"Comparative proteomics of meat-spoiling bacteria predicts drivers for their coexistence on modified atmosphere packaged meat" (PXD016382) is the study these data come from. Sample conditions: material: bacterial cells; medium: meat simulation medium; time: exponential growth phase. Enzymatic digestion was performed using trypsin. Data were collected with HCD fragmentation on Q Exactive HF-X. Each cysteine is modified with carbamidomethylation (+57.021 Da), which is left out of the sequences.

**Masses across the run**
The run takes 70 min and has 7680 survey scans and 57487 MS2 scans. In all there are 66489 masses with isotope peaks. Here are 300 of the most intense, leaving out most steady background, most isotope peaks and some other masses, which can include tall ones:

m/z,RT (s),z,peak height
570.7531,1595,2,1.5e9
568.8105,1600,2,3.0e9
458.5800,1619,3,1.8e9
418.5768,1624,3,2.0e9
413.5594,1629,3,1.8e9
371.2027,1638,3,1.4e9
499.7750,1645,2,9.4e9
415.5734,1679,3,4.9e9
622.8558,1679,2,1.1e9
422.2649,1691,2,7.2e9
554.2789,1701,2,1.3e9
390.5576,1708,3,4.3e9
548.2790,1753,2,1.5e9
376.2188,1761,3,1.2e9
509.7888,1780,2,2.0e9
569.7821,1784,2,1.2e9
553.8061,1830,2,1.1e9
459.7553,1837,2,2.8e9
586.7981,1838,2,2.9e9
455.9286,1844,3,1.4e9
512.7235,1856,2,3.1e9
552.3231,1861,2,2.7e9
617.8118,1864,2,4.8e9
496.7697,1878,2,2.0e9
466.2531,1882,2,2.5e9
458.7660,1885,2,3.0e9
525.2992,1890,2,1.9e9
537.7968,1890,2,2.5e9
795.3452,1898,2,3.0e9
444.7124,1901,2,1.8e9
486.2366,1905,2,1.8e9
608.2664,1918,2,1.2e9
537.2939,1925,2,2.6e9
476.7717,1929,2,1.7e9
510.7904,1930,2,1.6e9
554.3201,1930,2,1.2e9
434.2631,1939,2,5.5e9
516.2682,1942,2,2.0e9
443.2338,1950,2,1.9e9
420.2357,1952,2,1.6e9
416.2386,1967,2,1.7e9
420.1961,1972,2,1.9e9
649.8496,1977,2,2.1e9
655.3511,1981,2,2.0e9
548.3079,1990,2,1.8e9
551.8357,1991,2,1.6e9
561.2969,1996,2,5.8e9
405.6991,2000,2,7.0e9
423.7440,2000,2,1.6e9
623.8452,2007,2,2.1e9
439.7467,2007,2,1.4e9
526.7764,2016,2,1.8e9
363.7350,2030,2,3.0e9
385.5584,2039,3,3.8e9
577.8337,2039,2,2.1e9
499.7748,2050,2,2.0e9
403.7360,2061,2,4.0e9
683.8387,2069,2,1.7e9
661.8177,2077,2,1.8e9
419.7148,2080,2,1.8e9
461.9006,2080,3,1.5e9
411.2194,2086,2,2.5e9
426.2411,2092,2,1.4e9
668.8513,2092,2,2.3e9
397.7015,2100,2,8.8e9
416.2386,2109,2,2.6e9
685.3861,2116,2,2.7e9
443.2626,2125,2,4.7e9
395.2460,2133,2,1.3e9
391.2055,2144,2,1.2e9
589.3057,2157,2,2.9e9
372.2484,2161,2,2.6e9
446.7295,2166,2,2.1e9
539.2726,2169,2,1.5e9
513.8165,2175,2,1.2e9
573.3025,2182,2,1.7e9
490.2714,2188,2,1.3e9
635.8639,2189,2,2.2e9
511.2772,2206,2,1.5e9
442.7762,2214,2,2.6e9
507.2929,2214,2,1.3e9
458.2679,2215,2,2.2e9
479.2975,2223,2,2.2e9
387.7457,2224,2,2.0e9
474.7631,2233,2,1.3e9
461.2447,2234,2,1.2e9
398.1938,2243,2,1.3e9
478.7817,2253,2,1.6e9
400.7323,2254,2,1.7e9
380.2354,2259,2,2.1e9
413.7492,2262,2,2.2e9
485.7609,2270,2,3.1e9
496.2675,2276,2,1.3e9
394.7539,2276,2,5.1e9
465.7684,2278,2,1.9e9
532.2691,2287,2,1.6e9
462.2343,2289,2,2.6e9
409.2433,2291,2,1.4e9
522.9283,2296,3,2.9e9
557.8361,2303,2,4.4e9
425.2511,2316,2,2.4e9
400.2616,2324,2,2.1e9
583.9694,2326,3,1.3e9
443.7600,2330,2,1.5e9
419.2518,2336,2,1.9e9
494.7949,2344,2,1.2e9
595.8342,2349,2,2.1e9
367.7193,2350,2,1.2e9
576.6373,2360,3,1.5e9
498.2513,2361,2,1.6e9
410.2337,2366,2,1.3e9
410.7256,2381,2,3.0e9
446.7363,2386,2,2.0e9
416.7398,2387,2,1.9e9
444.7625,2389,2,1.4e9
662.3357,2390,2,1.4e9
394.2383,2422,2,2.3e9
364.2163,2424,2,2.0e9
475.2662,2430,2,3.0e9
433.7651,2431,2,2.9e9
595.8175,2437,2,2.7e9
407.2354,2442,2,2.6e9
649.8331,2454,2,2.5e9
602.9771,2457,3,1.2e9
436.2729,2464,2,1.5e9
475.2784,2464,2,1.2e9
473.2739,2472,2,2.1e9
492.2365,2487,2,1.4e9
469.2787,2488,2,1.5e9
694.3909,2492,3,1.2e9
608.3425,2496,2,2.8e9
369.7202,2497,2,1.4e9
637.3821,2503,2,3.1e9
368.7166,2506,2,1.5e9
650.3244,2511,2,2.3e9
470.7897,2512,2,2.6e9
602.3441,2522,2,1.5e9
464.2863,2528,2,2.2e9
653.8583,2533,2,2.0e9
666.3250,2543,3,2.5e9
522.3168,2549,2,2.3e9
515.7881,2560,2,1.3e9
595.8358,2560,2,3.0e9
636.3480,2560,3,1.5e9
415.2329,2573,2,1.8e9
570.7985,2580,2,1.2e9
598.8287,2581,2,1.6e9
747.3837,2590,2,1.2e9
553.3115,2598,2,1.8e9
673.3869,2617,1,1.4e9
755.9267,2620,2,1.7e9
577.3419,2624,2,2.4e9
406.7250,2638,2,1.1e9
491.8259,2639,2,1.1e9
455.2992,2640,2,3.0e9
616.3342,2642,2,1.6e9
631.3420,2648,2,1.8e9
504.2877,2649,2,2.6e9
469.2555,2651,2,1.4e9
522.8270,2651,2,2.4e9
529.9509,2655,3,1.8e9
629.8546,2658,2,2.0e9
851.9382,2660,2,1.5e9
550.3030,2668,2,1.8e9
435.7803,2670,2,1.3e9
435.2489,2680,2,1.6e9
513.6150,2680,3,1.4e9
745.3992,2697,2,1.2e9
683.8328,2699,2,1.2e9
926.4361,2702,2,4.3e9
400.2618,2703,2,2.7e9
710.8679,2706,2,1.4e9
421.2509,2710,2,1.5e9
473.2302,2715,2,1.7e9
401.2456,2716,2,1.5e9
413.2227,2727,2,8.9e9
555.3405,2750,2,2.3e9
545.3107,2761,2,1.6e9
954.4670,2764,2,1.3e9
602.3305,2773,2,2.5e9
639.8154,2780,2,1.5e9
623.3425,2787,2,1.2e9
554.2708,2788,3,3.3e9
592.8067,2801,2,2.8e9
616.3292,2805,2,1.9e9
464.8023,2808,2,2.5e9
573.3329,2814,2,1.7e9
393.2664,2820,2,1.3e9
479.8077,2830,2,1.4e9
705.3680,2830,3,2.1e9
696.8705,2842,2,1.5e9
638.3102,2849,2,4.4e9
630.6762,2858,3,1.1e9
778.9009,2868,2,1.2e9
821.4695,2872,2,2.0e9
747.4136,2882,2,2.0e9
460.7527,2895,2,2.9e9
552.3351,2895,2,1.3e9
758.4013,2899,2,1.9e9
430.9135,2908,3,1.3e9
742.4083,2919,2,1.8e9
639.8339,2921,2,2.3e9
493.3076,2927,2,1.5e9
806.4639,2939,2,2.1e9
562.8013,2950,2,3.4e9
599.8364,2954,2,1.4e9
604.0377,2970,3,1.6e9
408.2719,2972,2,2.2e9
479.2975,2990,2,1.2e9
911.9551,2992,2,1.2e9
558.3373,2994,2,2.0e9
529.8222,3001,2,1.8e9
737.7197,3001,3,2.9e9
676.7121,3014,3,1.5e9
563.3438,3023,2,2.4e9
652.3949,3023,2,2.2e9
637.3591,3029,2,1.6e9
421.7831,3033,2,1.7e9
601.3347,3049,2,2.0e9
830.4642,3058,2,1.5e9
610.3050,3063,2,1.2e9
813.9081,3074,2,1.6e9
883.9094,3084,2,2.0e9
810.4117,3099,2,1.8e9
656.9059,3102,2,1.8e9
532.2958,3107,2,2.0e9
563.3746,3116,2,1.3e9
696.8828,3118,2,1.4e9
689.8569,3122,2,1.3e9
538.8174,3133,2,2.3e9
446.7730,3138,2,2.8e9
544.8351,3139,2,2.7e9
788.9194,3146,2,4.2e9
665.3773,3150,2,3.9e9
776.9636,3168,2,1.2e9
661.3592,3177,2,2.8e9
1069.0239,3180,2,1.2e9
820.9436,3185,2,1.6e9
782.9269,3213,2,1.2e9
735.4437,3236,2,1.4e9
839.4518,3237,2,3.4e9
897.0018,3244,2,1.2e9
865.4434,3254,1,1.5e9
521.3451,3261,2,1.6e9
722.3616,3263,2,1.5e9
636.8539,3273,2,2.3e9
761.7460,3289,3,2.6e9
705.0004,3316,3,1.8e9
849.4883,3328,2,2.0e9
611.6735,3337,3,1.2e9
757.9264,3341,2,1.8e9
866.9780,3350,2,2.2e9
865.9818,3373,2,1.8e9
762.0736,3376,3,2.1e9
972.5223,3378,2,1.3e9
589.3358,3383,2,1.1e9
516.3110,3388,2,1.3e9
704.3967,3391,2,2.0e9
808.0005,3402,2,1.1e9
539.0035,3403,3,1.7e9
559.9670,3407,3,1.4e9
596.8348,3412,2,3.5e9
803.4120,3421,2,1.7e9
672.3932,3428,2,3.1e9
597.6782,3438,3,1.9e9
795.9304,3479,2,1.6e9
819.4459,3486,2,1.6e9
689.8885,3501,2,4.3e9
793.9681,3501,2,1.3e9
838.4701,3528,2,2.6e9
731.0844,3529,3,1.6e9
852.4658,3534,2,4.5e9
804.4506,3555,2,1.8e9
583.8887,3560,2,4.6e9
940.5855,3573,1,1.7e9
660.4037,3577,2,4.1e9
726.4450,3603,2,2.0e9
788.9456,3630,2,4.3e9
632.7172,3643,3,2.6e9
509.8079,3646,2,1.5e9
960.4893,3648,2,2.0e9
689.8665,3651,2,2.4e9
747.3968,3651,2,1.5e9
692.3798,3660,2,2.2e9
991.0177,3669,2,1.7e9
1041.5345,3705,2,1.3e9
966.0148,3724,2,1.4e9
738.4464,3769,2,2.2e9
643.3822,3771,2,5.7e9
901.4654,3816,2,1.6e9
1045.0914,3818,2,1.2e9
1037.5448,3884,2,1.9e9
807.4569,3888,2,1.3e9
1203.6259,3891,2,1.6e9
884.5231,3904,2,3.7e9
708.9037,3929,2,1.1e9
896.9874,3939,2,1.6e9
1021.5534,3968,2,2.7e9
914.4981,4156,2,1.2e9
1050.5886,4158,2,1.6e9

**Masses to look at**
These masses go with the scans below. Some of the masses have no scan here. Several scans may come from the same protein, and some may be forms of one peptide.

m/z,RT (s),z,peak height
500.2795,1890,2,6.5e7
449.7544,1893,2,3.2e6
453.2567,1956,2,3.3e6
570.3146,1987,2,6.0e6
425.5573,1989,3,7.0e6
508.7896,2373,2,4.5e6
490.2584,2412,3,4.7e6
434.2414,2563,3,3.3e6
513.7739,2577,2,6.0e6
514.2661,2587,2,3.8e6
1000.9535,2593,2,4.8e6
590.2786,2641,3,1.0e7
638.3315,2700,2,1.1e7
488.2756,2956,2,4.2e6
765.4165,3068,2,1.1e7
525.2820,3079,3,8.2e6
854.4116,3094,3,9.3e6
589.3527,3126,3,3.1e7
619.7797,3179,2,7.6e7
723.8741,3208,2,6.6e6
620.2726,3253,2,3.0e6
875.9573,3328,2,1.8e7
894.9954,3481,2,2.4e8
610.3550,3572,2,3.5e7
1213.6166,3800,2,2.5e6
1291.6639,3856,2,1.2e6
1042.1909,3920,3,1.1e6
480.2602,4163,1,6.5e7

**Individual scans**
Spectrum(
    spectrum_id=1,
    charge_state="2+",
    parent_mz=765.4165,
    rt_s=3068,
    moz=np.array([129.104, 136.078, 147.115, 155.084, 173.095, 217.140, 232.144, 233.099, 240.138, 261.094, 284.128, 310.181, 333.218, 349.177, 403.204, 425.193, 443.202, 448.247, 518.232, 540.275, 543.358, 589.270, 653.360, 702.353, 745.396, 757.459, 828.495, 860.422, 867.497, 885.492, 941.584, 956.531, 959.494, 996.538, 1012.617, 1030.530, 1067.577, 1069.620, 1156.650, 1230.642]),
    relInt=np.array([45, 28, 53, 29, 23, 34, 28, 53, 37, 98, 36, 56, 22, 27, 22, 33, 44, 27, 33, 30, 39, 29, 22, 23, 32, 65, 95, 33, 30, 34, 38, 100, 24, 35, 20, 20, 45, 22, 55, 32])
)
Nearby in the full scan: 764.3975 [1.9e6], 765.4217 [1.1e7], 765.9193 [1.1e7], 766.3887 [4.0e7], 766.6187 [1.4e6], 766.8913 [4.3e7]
Identified fragments:
147.115 y1 +K
333.218 y3 +SV
543.358 y5 +PL
885.492 y8 +NNN
956.531 y9 +A
1069.620 y10 +I
1156.650 y11 +S
261.094 b2 +EM
129.104 y1-H2O
443.202 b4-H2O
233.099 a2
Assignment: EMISIANNNPLSVK
Confidence: 99%
From: Biotin carboxylase (accC, A0A1D2KVA8)
Probably mixed in: ATEYAETLLTEYK (2+), giving b2 173.095, y2 310.181, y4 540.275, y5 653.360, y7 867.497, y8 996.538, y9 1067.577, y10 1230.642

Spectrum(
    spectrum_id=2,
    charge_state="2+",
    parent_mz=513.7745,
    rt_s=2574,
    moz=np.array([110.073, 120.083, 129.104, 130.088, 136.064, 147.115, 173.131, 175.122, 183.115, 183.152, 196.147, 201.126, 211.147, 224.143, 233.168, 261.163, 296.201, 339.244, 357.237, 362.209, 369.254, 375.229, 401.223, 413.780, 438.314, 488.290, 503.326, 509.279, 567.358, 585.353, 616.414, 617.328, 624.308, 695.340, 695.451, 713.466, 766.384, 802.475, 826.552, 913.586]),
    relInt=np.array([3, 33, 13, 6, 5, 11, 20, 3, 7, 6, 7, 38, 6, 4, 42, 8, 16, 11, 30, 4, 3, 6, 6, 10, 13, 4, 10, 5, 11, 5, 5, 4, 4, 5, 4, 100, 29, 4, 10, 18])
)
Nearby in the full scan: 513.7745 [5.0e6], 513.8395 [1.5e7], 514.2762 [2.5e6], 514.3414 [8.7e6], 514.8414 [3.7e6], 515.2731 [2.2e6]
Identified fragments:
147.115 y1 +K
362.209 y3 +NT
509.279 y4 +F
624.308 y5 +D
695.340 y6 +A
766.384 y7 +A
261.163 b2 +FI
129.104 y1-H2O
130.088 y1-NH3
233.168 a2
120.083 imm(F)
Assignment: FIAADFNTK
Confidence: 99%
From: Biotin carboxylase (accC, A0A1D2KVA8)
Probably mixed in: ISIPIKVEK (2+), giving b2 201.126, y3 375.229, y4 503.326, y5 616.414, y6 713.466, y7 826.552, y8 913.586

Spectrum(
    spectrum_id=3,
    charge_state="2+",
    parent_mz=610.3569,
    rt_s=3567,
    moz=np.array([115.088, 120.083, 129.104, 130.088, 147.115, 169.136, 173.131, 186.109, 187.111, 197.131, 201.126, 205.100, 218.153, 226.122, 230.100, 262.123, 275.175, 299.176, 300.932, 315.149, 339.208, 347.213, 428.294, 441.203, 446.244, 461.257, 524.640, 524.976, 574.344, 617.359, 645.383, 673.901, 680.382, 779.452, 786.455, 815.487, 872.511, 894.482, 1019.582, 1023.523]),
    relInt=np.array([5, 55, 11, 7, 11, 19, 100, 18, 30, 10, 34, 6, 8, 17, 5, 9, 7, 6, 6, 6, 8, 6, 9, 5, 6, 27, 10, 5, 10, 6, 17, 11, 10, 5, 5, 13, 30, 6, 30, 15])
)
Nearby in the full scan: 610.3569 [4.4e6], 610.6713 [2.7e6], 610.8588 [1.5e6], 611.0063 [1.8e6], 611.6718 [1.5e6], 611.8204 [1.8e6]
Identified fragments:
147.115 y1 +K
275.175 y2 +Q
461.257 y3 +W
574.344 y4 +I
645.383 y5 +A
815.487 y7 +GL
872.511 y8 +G
1019.582 y9 +F
201.126 b2 +SI
129.104 y1-H2O
130.088 y1-NH3
173.131 a2
205.100 internal FG
262.123 internal FGG
299.176 internal GGLA
315.149 internal WQ
120.083 imm(F)
Assignment: SIFGGLAIWQK
Confidence: 99%
From: diphosphomevalonate decarboxylase (mvd, A0A2X0QLN4)

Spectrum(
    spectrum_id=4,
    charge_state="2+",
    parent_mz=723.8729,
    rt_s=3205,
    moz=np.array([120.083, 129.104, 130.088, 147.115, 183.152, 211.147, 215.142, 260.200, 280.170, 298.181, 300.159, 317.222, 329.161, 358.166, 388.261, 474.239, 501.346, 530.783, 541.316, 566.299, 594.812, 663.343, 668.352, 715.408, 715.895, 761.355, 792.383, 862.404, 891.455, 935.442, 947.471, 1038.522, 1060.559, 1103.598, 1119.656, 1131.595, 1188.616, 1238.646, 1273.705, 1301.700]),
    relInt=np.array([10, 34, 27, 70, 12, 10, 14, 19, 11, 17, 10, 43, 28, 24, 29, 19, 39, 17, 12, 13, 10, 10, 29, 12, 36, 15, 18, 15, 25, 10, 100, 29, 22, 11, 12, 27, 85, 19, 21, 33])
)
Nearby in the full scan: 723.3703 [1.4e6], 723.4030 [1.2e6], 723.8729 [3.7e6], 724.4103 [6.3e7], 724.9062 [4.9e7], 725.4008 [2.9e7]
Identified fragments:
147.115 y1 +K
761.355 y6
862.404 y7 +T
358.166 b3 +IED
130.088 y1-NH3
215.142 a2
Assignment: IEDLITPTDWDK isolated at M+1
Confidence: 60%
From: isochorismate synthase (BTBSAS_240019, A0A2X0QK95), if the peptide is right

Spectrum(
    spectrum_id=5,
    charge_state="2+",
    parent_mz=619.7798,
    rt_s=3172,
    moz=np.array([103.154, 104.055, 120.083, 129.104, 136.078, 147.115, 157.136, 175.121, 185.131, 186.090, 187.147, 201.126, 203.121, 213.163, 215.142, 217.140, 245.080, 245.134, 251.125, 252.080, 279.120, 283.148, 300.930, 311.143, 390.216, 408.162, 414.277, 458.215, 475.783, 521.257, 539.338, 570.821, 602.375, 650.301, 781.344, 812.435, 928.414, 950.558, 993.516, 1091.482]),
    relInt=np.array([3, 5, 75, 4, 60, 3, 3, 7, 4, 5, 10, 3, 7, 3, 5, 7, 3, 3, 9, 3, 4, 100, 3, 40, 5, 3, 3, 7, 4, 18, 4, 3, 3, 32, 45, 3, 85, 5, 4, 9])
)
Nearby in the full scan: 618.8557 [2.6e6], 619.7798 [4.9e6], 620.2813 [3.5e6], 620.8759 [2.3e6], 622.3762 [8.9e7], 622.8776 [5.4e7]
Identified fragments:
175.121 y1 +R
390.216 y3 +NT
521.257 y4 +M
650.301 y5 +E
781.344 y6 +M
928.414 y7 +F
1091.482 y8 +Y
311.143 b2 +FY
458.215 b3 +F
283.148 a2
251.125 internal FM-CO
279.120 internal FM
408.162 internal FME
104.055 imm(M)
120.083 imm(F)
136.078 imm(Y)
Assignment: FYFMEMNTR
Confidence: 99%
From: Biotin carboxylase (accC, A0A1D2KVA8)

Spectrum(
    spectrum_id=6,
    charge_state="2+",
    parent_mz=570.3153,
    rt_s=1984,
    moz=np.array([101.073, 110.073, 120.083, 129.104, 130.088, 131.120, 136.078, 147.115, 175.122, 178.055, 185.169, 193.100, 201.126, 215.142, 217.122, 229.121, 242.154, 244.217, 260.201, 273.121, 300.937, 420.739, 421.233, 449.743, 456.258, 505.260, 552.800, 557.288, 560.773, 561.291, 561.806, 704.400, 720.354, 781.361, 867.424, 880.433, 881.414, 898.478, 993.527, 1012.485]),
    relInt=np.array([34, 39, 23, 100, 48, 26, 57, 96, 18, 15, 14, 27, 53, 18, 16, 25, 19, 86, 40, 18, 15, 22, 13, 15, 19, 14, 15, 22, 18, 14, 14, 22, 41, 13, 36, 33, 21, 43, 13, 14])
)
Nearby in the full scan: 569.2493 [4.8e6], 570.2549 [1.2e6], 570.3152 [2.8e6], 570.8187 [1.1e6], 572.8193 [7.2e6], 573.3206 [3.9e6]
Identified fragments:
147.115 y1 +K
260.201 y2 +I
420.739 y7 2+
456.258 y8 2+ +A
229.121 b2 +DL
781.361 b7
880.433 b8 +V
129.104 y1-H2O
130.088 y1-NH3
201.126 a2
561.806 prec-NH3 2+
101.073 imm(Q)
110.073 imm(H)
Assignment: DLAHQSEVIK
Confidence: 90%
From: ATP-dependent Clp protease proteolytic subunit (CNY62_02470, A0A1D2L6Y7)

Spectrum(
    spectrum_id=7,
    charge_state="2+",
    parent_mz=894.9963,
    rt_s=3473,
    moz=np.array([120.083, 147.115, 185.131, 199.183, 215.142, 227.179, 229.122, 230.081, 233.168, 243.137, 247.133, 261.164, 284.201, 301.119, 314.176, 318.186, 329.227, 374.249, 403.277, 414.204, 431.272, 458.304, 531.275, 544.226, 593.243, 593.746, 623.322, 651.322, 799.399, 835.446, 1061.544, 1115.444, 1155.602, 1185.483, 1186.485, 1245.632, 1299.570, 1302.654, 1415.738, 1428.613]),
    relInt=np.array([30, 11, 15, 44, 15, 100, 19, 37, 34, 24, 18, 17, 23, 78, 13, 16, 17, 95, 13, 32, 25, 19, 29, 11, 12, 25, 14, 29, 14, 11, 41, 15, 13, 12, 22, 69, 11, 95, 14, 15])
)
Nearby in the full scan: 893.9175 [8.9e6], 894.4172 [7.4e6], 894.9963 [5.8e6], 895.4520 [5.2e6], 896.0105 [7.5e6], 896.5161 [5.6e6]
Identified fragments:
147.115 y1 +K
651.322 y6
835.446 y8 +AI
1061.544 y10 +PE
531.275 y10 2+
1245.632 y12 +PS
623.322 y12 2+
1302.654 y13 +G
1415.738 y14 +I
227.179 b2 +LI
374.249 b3 +F
199.183 a2
185.131 internal AI
233.168 internal IF-CO
261.164 internal IF
314.176 internal EAI
318.186 internal FIG
431.272 internal IFIG
120.083 imm(F)
Assignment: LIFIGPSPEAISQMGTK
Confidence: 99%
From: Biotin carboxylase (accC, A0A1D2KVA8)
Probably mixed in: NDAIILNFANPDMVGHSGMVEPTIK (3+), giving b2 230.081, b3 301.119, b4 414.204, y4 458.304, y11 1155.602

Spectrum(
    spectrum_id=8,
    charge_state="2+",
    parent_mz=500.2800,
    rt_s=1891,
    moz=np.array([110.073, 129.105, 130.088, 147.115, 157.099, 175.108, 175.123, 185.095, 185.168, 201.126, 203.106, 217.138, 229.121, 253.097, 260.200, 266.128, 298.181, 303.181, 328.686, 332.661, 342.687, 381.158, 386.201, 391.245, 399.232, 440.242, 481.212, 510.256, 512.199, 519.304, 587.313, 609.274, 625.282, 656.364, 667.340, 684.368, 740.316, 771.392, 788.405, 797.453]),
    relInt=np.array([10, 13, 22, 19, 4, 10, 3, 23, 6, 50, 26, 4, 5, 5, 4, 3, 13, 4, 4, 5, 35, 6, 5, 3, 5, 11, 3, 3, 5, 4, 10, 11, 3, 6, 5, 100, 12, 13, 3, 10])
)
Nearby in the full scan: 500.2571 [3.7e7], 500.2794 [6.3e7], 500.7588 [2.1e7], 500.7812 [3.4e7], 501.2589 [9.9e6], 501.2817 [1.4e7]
Identified fragments:
175.123 y1 +R
303.181 y2 +Q
440.242 y3 +H
587.313 y4 +F
684.368 y5 +P
342.687 y5 2+
797.453 y6 +I
399.232 y6 2+
203.106 b2 +TT
667.340 y5-NH3
185.095 b2-H2O
298.181 b3-H2O
175.108 a2
266.128 internal HQ
510.256 internal PFHQ
110.073 imm(H)
Assignment: TTIPFHQR
Confidence: 99%
From: Biotin carboxylase (accC, A0A1D2KVA8)
Probably mixed in: DIDHQMIK (2+), giving y1 147.115, b2 229.121, y2 260.200, y3 391.245, b4 481.212, y4 519.304, b5 609.274, y5 656.364, b6 740.316, y6 771.392

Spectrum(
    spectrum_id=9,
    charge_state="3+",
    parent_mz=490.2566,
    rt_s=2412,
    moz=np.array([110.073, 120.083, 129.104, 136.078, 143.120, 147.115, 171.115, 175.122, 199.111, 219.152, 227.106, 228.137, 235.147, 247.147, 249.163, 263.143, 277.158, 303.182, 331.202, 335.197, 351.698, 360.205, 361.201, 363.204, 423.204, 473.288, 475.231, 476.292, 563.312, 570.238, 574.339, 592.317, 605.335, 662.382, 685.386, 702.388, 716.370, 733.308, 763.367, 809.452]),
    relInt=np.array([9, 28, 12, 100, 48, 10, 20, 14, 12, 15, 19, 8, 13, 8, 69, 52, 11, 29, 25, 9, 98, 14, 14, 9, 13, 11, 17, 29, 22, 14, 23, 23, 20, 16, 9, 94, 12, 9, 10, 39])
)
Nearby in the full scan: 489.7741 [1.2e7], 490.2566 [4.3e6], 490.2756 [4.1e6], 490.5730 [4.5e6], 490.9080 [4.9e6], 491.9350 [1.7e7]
Identified fragments: no assignments
Assignment: no peptide assigned

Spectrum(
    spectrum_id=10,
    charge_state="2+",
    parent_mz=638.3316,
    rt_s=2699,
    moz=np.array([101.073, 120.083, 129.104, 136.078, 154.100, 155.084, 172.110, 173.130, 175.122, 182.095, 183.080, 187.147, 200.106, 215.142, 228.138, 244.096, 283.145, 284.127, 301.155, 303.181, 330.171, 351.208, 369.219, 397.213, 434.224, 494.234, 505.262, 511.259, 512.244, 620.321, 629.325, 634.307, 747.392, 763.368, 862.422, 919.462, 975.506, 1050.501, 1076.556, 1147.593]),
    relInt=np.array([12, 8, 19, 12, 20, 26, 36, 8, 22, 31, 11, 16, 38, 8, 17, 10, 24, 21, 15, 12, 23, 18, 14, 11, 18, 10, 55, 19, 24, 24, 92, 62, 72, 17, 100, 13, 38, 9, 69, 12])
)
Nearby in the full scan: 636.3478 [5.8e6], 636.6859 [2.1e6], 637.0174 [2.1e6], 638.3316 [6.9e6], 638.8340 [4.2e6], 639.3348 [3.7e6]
Identified fragments:
175.122 y1 +R
303.181 y2 +Q
434.224 y3 +M
505.262 y4 +A
634.307 y5 +E
747.392 y6 +L
862.422 y7 +D
975.506 y8 +L
1076.556 y9 +T
1147.593 y10 +A
200.106 b2 +QA
301.155 b3 +T
182.095 b2-H2O
183.080 b2-NH3
283.145 b3-H2O
284.127 b3-NH3
397.213 b4-NH3
511.259 b5-H2O
512.244 b5-NH3
101.073 a1
172.110 a2
629.325 prec-H2O 2+
187.147 internal TL-CO
215.142 internal TL
330.171 internal TLD
Assignment: QATLDLEAMQR
Confidence: 99%
From: diphosphomevalonate decarboxylase (mvd, A0A2X0QLN4)

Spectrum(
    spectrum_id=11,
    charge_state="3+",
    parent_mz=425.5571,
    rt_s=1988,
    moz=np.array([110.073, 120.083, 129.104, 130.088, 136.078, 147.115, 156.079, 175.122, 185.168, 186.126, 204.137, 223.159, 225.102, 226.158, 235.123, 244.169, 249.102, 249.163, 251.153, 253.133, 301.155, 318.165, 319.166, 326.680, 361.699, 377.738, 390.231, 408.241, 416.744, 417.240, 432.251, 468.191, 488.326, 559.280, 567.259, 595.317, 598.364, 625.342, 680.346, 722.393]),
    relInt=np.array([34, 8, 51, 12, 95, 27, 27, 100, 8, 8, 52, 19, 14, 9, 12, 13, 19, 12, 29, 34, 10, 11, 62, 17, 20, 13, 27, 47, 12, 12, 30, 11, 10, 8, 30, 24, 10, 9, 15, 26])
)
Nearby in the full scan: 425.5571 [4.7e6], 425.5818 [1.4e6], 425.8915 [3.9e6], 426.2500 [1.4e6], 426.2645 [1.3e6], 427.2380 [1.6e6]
Identified fragments:
147.115 y1 +K
204.137 y2 +G
319.166 y3 +N[Deamidated]
432.251 y4 +I
595.317 y5 +Y
567.259 b5
680.346 b6 +L
129.104 y1-H2O
130.088 y1-NH3
186.126 y2-H2O
301.155 y3-H2O
468.191 internal SHNE
110.073 imm(H)
136.078 imm(Y)
Assignment: VSHNELYIN[Deamidated]GK
Confidence: 99%
From: Signal peptidase I (lepB, A0A1D2LFR5)

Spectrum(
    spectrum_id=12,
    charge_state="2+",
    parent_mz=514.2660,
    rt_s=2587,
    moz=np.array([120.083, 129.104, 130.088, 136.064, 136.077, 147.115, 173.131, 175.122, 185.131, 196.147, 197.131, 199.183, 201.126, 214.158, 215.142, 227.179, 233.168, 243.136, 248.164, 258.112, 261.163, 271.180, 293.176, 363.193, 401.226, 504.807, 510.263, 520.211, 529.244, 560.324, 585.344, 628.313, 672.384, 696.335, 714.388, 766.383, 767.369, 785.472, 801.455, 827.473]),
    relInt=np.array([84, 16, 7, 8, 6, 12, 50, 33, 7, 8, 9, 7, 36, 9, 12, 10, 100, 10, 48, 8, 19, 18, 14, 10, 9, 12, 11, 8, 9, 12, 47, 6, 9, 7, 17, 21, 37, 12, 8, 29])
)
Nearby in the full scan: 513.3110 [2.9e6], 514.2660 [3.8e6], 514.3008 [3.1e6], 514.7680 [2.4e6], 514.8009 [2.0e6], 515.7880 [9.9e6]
Compared with scan 2, this peptide measures about 0.98 Da heavier. Shared peaks include that scan's b2 and y1. Moved by the same mass: scan 2's y3 to 363.193, y4 to 510.263, y6 to 696.335, y7 to 767.369.
Identified fragments:
147.115 y1 +K
248.164 y2 +T
363.193 y3 +N[Deamidated]
510.263 y4 +F
696.335 y6 +AD
767.369 y7 +A
261.163 b2 +FI
129.104 y1-H2O
130.088 y1-NH3
233.168 a2
185.131 internal IA
258.112 internal AAD
120.083 imm(F)
Assignment: FIAADFN[Deamidated]TK
Confidence: 99%
From: Biotin carboxylase (accC, A0A1D2KVA8)

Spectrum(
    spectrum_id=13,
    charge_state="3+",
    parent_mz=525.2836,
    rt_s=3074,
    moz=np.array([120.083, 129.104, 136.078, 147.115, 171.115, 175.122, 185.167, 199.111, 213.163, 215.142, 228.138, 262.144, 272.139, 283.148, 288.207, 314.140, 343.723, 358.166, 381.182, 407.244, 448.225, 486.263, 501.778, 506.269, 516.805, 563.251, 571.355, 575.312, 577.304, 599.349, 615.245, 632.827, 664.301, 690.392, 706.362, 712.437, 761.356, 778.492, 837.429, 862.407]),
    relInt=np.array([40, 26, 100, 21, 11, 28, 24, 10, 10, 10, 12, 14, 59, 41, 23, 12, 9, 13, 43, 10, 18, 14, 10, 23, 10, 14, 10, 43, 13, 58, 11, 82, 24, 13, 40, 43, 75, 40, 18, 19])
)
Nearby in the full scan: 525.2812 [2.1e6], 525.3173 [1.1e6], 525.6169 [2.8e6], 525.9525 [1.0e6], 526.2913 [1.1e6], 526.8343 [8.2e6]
Identified fragments:
147.115 y1 +K
262.144 y2 +D
448.225 y3 +W
563.251 y4 +D
664.301 y5 +T
761.356 y6 +P
381.182 y6 2+
862.407 y7 +T
486.263 b4
599.349 b5 +L
712.437 b6 +I
407.244 b7 2+ +T
129.104 y1-H2O
571.355 a5
314.140 internal PTD
358.166 internal IED
615.245 internal PTDWD
Assignment: KIEDLITPTDWDK
Confidence: 99%
From: isochorismate synthase (BTBSAS_240019, A0A2X0QK95)
Probably mixed in: VLM[Oxidation]IAPFDK (2+), giving b2 213.163, y4 506.269, y5 577.304, y6 690.392, y7 837.429

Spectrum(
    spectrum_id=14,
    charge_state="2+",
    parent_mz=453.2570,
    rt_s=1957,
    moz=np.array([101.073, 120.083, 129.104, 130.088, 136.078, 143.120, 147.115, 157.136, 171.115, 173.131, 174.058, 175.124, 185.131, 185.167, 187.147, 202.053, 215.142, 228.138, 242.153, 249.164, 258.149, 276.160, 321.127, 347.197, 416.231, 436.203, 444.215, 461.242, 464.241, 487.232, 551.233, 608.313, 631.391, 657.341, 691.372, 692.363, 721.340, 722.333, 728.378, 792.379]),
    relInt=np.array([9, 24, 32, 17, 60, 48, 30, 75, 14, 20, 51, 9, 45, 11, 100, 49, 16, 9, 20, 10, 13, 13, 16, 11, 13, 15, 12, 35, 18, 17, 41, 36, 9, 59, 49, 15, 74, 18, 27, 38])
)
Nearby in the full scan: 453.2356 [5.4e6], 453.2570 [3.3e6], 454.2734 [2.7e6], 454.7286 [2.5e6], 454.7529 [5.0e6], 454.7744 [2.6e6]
Identified fragments:
147.115 y1 +K
276.160 y2 +E
464.241 y4 +TS
691.372 y6 +NI
215.142 b2 +TL
129.104 y1-H2O
130.088 y1-NH3
258.149 y2-H2O
187.147 a2
Assignment: TLNITSEK
Confidence: 99%
From: isochorismate synthase (BTBSAS_240019, A0A2X0QK95)

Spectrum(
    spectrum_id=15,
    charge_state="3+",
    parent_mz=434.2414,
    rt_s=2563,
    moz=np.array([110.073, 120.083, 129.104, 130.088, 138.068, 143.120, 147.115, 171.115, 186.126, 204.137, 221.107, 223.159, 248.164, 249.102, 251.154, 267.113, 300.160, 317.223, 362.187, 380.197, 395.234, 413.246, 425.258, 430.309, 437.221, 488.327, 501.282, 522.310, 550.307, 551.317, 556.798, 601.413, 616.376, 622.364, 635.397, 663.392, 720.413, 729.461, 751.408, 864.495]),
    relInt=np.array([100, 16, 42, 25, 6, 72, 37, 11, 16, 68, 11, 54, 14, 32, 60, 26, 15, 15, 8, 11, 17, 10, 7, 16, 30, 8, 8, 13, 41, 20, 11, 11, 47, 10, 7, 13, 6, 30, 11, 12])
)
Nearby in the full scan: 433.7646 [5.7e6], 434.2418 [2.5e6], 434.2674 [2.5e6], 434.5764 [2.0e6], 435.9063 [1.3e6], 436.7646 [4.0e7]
Identified fragments:
147.115 y1 +K
248.164 y2 +T
395.234 y3 +F
622.364 y6 +AGV
751.408 y7 +E
864.495 y8 +I
501.282 y9 2+ +H
171.115 b2 +GI
300.160 b3 +E
437.221 b4 +H
550.307 b5 +I
129.104 y1-H2O
130.088 y1-NH3
556.798 y10-H2O 2+
143.120 a2
522.310 a5
249.102 internal EH-H2O
267.113 internal EH
362.187 internal IEH-H2O
380.197 internal IEH
110.073 imm(H)
120.083 imm(F)
Assignment: GIEHIEAGVFTK
Confidence: 99%
From: isochorismate synthase (BTBSAS_240019, A0A2X0QK95)
Probably mixed in: HLADLLGK (2+), giving y2 204.137, b2 251.154, y3 317.223, y4 430.309, y6 616.376, b6 663.392, b7 720.413, y7 729.461

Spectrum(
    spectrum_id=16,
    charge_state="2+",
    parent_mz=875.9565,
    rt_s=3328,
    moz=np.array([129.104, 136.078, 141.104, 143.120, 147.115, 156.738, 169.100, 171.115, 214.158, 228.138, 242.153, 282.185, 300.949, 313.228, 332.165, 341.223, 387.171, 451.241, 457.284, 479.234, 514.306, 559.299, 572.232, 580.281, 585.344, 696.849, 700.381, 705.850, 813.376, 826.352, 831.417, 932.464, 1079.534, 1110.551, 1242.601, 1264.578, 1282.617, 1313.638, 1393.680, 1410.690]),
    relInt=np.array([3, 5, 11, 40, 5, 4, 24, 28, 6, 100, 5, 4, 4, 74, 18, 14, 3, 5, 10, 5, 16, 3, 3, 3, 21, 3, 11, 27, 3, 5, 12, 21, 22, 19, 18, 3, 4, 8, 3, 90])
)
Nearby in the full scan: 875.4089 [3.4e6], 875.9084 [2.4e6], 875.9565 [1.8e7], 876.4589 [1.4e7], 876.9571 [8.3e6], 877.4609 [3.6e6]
Identified fragments:
147.115 y1 +K
457.284 y4 +PNV
514.306 y5 +G
585.344 y6 +A
831.417 y8 +MD
932.464 y9 +T
1079.534 y10 +F
1242.601 y11 +Y
1313.638 y12 +A
1410.690 y13 +P
705.850 y13 2+
171.115 b2 +VA
228.138 b3 +G
341.223 b4 +I
129.104 y1-H2O
696.849 y13-H2O 2+
143.120 a2
313.228 a4
141.104 internal PA-CO
169.100 internal PA
242.153 internal AGI
282.185 internal IPA
332.165 internal PAY
479.234 internal PAYF
580.281 internal PAYFT
136.078 imm(Y)
Assignment: VAGIPAYFTMDAGPNVK
Confidence: 99%
From: diphosphomevalonate decarboxylase (mvd, A0A2X0QLN4)

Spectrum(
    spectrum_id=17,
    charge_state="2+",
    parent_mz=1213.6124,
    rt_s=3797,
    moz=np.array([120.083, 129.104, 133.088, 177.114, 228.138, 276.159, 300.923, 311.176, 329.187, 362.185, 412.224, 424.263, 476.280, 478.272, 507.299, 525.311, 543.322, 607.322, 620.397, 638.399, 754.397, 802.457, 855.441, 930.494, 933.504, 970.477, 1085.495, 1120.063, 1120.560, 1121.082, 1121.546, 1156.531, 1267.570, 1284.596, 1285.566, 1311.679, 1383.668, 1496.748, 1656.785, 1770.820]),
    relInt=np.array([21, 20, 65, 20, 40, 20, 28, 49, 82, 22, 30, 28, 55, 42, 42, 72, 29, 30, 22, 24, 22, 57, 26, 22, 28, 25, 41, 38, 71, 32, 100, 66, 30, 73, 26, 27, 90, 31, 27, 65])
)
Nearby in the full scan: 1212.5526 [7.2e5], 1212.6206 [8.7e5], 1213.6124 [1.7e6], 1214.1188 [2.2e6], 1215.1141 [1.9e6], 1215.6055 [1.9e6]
Identified fragments:
276.159 y2 +EK
476.280 y4 +SI
607.322 y5 +M
754.397 y6 +F
855.441 y7 +T
970.477 y8 +D
1085.495 y9 +D
1156.531 y10 +A
1284.596 y11 +Q
1383.668 y12 +V
1496.748 y13 +I
1656.785 y14 +C
1770.820 y15 +N
228.138 b2 +LN
329.187 b3 +T
543.322 b5 +LT
930.494 b8 +INC
129.104 y1-H2O
1267.570 y11-NH3
311.176 b3-H2O
424.263 b4-H2O
525.311 b5-H2O
638.399 b6-H2O
120.083 imm(F)
Assignment: LNTLTINCIVQADDTFMSIEK
Confidence: 90%
From: isochorismate synthase (BTBSAS_240019, A0A2X0QK95)

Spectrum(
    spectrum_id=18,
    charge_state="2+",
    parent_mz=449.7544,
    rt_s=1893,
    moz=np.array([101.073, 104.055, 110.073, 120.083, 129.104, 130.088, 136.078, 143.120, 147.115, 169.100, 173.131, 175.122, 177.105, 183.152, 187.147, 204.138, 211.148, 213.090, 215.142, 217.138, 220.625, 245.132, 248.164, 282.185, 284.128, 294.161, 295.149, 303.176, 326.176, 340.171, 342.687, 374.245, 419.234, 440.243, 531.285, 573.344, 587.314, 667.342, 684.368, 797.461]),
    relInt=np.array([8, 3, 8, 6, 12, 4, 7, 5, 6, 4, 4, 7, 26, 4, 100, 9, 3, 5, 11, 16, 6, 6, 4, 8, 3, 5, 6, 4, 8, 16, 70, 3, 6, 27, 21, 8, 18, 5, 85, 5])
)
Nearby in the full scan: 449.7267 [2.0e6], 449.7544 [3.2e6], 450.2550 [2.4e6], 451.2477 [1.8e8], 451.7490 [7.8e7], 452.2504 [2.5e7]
Compared with scan 8, the neutral mass is about 101.05 Da lighter. Shared peaks include that scan's y1, y3, y4, y5, y5 2+ and y6.
Identified fragments:
175.122 y1 +R
440.243 y3 +HQ
587.314 y4 +F
294.161 y4 2+
684.368 y5 +P
342.687 y5 2+
797.461 y6 +I
215.142 b2 +TI
667.342 y5-NH3
187.147 a2
183.152 internal IP-CO
211.148 internal IP
217.138 internal PF-CO
245.132 internal PF
101.073 imm(Q)
110.073 imm(H)
120.083 imm(F)
Assignment: TIPFHQR
Confidence: 99%
From: Biotin carboxylase (accC, A0A1D2KVA8)

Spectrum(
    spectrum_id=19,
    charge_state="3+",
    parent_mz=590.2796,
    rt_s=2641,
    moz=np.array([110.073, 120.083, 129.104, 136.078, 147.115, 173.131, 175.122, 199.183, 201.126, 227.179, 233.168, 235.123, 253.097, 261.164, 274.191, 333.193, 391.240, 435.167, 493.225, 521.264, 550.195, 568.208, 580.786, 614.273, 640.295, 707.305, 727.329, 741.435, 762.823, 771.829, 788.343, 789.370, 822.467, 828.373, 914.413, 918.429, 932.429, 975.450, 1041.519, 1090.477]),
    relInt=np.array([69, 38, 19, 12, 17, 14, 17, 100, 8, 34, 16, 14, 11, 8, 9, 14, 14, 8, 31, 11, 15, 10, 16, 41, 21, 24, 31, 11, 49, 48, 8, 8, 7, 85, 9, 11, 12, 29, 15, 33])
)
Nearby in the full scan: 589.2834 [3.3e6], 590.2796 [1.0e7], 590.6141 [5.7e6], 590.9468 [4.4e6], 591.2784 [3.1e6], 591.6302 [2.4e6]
Identified fragments:
175.122 y1 +R
333.193 y3 +SA
493.225 y4 +C
640.295 y5 +F
727.329 y6 +S
828.373 y7 +T
975.450 y8 +F
1090.477 y9 +D
614.273 y10 2+ +H
707.305 y12 2+ +GE
771.829 y13 2+ +E
227.179 b2 +IL
762.823 y13-H2O 2+
199.183 a2
253.097 internal HD
110.073 imm(H)
120.083 imm(F)
Assignment: ILEGEHDFTSFCSAR
Confidence: 99%
From: tRNA pseudouridine synthase A (truA, A0A2X0RTB3)

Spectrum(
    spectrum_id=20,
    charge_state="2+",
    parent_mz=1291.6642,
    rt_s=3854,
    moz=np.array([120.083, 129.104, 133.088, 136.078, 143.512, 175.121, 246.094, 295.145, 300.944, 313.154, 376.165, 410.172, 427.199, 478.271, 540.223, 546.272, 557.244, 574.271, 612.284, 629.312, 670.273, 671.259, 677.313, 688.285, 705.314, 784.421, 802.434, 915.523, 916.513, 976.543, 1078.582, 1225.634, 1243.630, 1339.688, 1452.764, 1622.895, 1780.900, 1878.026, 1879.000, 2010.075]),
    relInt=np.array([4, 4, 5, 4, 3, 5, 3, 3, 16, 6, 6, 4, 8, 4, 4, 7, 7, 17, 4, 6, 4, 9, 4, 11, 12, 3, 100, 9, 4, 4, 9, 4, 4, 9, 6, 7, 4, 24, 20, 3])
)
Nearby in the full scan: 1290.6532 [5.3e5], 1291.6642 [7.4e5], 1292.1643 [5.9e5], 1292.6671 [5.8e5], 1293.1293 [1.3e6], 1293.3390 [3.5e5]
Identified fragments:
175.121 y1 +R
802.434 y8
915.523 y9 +L
1078.582 y10 +Y
1225.634 y11 +F
1339.688 y12 +N
1452.764 y13 +I
1622.895 y15 +GL
1878.026 y18 +PSA
313.154 b3 +PTN
427.199 b4 +N
574.271 b5 +F
705.314 b6 +M
1243.630 b12
1780.900 b16
295.145 b3-H2O
410.172 b4-NH3
557.244 b5-NH3
688.285 b6-NH3
546.272 a5
677.313 a6
376.165 internal NNF
120.083 imm(F)
136.078 imm(Y)
Assignment: PTNNFMPSAGLINFYLPPGGYGVR
Confidence: 99%
From: Biotin carboxylase (accC, A0A1D2KVA8)

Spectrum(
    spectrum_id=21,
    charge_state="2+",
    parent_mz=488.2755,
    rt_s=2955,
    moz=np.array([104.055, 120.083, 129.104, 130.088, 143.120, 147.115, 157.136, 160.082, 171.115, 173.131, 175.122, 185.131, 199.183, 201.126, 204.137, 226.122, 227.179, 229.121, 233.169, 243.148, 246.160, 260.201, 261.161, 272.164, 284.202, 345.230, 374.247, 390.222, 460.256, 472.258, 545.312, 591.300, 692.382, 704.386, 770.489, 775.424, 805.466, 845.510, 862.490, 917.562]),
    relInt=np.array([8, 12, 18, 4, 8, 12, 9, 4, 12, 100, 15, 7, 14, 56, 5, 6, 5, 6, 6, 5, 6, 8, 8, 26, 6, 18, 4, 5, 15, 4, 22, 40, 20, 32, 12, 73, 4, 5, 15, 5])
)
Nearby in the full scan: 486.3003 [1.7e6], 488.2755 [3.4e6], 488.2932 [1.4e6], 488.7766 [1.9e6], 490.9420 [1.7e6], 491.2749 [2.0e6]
Identified fragments:
175.122 y1 +R
345.230 y3 +AV
460.256 y4 +D
591.300 y5 +M
704.386 y6 +L
775.424 y7 +A
201.126 b2 +SL
272.164 b3 +A
173.131 a2
143.120 internal AV-CO
157.136 internal LA-CO
171.115 internal AV
185.131 internal LA
104.055 imm(M)
Assignment: SLALMDAVR
Confidence: 99%
From: diphosphomevalonate decarboxylase (mvd, A0A2X0QLN4)

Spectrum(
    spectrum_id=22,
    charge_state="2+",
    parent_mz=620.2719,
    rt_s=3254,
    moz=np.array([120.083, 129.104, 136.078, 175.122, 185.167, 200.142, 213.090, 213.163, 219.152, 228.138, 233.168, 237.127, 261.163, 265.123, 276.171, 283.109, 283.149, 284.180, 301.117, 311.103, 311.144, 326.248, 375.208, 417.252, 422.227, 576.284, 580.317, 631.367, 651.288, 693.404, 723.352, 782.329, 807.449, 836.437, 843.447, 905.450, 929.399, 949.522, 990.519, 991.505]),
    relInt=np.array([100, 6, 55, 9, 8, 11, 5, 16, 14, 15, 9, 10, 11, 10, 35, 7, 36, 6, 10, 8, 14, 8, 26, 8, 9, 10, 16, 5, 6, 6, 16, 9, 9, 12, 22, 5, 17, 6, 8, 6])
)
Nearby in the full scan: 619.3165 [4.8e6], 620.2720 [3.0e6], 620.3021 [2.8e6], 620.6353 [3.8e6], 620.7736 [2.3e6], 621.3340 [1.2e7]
Compared with scan 5, the neutral mass is about 0.98 Da heavier. Shared peaks include that scan's b2 and y1. Shifted by that mass: that scan's y5 to 651.288, y6 to 782.329, y7 to 929.399.
Identified fragments:
175.122 y1 +R
276.171 y2 +T
651.288 y5 +EMN[Deamidated]
782.329 y6 +M
929.399 y7 +F
311.144 b2 +FY
283.149 a2
120.083 imm(F)
136.078 imm(Y)
Assignment: FYFMEMN[Deamidated]TR
Confidence: 99%
From: Biotin carboxylase (accC, A0A1D2KVA8)

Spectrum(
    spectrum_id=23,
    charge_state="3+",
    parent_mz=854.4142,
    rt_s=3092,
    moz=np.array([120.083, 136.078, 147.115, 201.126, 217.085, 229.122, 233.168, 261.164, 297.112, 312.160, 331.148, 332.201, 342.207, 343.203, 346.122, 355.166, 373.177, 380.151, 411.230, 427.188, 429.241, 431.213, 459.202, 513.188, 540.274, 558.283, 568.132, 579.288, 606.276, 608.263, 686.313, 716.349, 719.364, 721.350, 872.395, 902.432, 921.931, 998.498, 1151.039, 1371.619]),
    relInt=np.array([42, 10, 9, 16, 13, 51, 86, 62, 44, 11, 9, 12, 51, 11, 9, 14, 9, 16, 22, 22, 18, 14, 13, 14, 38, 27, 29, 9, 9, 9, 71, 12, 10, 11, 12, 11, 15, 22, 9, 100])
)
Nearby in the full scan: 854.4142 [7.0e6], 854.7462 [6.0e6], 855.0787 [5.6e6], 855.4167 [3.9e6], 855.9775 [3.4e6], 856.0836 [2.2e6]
Identified fragments:
147.115 y1 +K
579.288 y5
716.349 y6 +H
902.432 y7 +W
1371.619 y11
686.313 y11 2+
872.395 y15 2+
921.931 y16 2+ +V
1151.039 y21 2+
261.164 b2 +LF
332.201 b3 +A
606.276 b6 +GCG
719.364 b7 +I
233.168 a2
331.148 internal CGI
346.122 internal AGCG
373.177 internal VADS
120.083 imm(F)
Assignment: LFAGCGIVADSVPENEWHETAMK
Confidence: 90%
From: isochorismate synthase (BTBSAS_240019, A0A2X0QK95)

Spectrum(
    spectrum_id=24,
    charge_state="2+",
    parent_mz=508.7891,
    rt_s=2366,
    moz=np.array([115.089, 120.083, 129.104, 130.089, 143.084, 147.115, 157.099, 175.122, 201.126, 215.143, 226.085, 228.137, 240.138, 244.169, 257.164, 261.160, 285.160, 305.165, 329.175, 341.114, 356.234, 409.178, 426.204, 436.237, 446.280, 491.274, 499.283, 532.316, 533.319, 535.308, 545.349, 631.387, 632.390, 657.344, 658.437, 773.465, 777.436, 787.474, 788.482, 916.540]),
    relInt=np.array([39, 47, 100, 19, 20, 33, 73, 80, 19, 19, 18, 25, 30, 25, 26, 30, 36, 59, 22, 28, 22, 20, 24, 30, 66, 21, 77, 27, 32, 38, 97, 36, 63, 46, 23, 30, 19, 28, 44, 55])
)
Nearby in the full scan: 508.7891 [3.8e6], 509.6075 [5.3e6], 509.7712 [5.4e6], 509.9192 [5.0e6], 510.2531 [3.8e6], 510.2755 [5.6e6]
Identified fragments:
175.122 y1 +R
446.280 y4 +TGL
545.349 y5 +V
658.437 y6 +I
773.465 y7 +D
226.085 b2-NH3
341.114 b3-NH3
499.283 prec-H2O 2+
Assignment: QNDIVTGLR isolated at M+1
Confidence: 90%
Competing matches: [Gln->pyro-Glu]-QKEIVFNR (confidence 5%)
From: UPF0122 protein BTBSAS_80082 (ylxM, A0A1D2K7J0)

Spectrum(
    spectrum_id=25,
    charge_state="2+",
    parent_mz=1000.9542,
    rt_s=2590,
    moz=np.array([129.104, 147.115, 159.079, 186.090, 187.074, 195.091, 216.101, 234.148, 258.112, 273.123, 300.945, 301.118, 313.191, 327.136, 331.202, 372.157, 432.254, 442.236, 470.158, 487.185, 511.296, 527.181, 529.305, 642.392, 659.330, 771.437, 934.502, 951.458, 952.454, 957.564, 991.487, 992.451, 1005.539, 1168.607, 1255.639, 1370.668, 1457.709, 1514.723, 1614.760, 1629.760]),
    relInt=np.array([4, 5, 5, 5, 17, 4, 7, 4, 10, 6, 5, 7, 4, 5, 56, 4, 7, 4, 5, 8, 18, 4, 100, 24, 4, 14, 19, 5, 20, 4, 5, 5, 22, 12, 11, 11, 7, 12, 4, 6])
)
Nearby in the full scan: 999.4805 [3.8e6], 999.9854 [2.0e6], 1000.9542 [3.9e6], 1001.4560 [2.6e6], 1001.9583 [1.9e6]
Identified fragments:
147.115 y1 +K
234.148 y2 +S
331.202 y3 +P
432.254 y4 +T
529.305 y5 +P
642.392 y6 +I
771.437 y7 +E
934.502 y8 +Y
1005.539 y9 +A
1168.607 y10 +Y
1255.639 y11 +S
1370.668 y12 +D
1457.709 y13 +S
1514.723 y14 +G
1629.760 y15 +D
187.074 b2 +GE
258.112 b3 +A
372.157 b4 +N
487.185 b5 +D
129.104 y1-H2O
313.191 y3-H2O
511.296 y5-H2O
470.158 b5-NH3
527.181 b6-NH3
159.079 a2
186.090 internal AN
301.118 internal AND
Assignment: GEANDGSDSYAYEIPTPSK
Confidence: 99%
From: diphosphomevalonate decarboxylase (mvd, A0A2X0QLN4)

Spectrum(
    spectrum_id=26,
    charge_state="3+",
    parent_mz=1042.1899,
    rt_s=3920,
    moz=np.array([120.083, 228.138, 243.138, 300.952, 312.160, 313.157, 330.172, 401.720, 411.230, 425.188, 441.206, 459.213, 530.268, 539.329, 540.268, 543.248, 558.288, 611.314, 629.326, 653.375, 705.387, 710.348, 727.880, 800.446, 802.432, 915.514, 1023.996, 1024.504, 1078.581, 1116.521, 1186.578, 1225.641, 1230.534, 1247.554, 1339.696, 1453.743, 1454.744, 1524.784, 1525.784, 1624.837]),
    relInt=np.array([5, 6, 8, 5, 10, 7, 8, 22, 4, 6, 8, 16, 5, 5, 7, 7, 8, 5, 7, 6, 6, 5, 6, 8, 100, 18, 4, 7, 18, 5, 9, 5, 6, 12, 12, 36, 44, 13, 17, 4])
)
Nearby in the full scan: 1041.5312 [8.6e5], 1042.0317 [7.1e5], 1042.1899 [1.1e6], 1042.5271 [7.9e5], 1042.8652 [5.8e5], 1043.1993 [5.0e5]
Compared with scan 20, this peptide measures about 542.23 Da heavier. Shared peaks include scan 20's y8, y9, y10 and y12. Shifted by that mass: scan 20's b5 to 1116.521 (b10 here), b6 to 1247.554 (b11 here).
Identified fragments:
802.432 y8
401.720 y8 2+
915.514 y9 +L
1078.581 y10 +Y
1339.696 y12 +NF
228.138 b2 +IN
543.248 b5 +AED
1116.521 b10
1247.554 b11 +M
1230.534 b11-NH3
313.157 internal PTN
425.188 internal NFY
539.329 internal PSAGLI
120.083 imm(F)
Assignment: INAEDPTNNFMPSAGLINFYLPPGGYGVR
Confidence: 90%
From: Biotin carboxylase (accC, A0A1D2KVA8)

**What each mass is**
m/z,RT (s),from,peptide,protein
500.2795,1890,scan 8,TTIPFHQR,accC
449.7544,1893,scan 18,TIPFHQR,accC
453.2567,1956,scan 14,TLNITSEK,isochorismate synthase (A0A2X0QK95)
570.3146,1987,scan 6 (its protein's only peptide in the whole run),DLAHQSEVIK,ATP-dependent Clp protease proteolytic subunit (A0A1D2L6Y7) (rests on one peptide)
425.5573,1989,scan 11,VSHNELYIN[Deamidated]GK,lepB
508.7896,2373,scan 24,QNDIVTGLR isolated at M+1,ylxM
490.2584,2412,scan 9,unassigned,-
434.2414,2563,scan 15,GIEHIEAGVFTK,isochorismate synthase (A0A2X0QK95)
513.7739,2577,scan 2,FIAADFNTK,accC
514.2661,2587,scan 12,FIAADFN[Deamidated]TK,accC
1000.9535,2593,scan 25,GEANDGSDSYAYEIPTPSK,mvd
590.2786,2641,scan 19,ILEGEHDFTSFCSAR,truA
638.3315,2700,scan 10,QATLDLEAMQR,mvd
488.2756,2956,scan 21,SLALMDAVR,mvd
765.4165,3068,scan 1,EMISIANNNPLSVK,accC
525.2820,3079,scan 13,KIEDLITPTDWDK,isochorismate synthase (A0A2X0QK95)
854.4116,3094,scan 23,LFAGCGIVADSVPENEWHETAMK,isochorismate synthase (A0A2X0QK95)
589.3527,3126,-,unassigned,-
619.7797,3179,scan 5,FYFMEMNTR,accC
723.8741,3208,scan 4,IEDLITPTDWDK isolated at M+1 (uncertain),"isochorismate synthase (A0A2X0QK95), if the peptide is right"
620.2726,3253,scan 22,FYFMEMN[Deamidated]TR,accC
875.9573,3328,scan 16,VAGIPAYFTMDAGPNVK,mvd
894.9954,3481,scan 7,LIFIGPSPEAISQMGTK,accC
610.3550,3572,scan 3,SIFGGLAIWQK,mvd
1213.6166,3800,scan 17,LNTLTINCIVQADDTFMSIEK,isochorismate synthase (A0A2X0QK95)
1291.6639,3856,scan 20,PTNNFMPSAGLINFYLPPGGYGVR,accC
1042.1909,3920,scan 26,INAEDPTNNFMPSAGLINFYLPPGGYGVR,accC
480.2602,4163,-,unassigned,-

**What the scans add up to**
- Scans 1, 2, 5, 7, 8, 12, 18, 20, 22 and 26: 8 peptides of Biotin carboxylase (accC, A0A1D2KVA8). These scans cover residues 100-116, 285-293, 312-325, 340-368, 418-425 and 432-440 of its 452 residues.
- Scans 3, 10, 16, 21 and 25: 5 peptides of diphosphomevalonate decarboxylase (mvd, A0A2X0QLN4). These scans cover residues 140-169, 208-218, 257-265 and 269-285 of its 322 residues.
- Scans 13, 14, 15, 17 and 23: 5 peptides of isochorismate synthase (BTBSAS_240019, A0A2X0QK95). These scans cover residues 166-186, 197-204, 213-225, 230-241 and 451-473 of its 491 residues. Scan 4 may belong here too.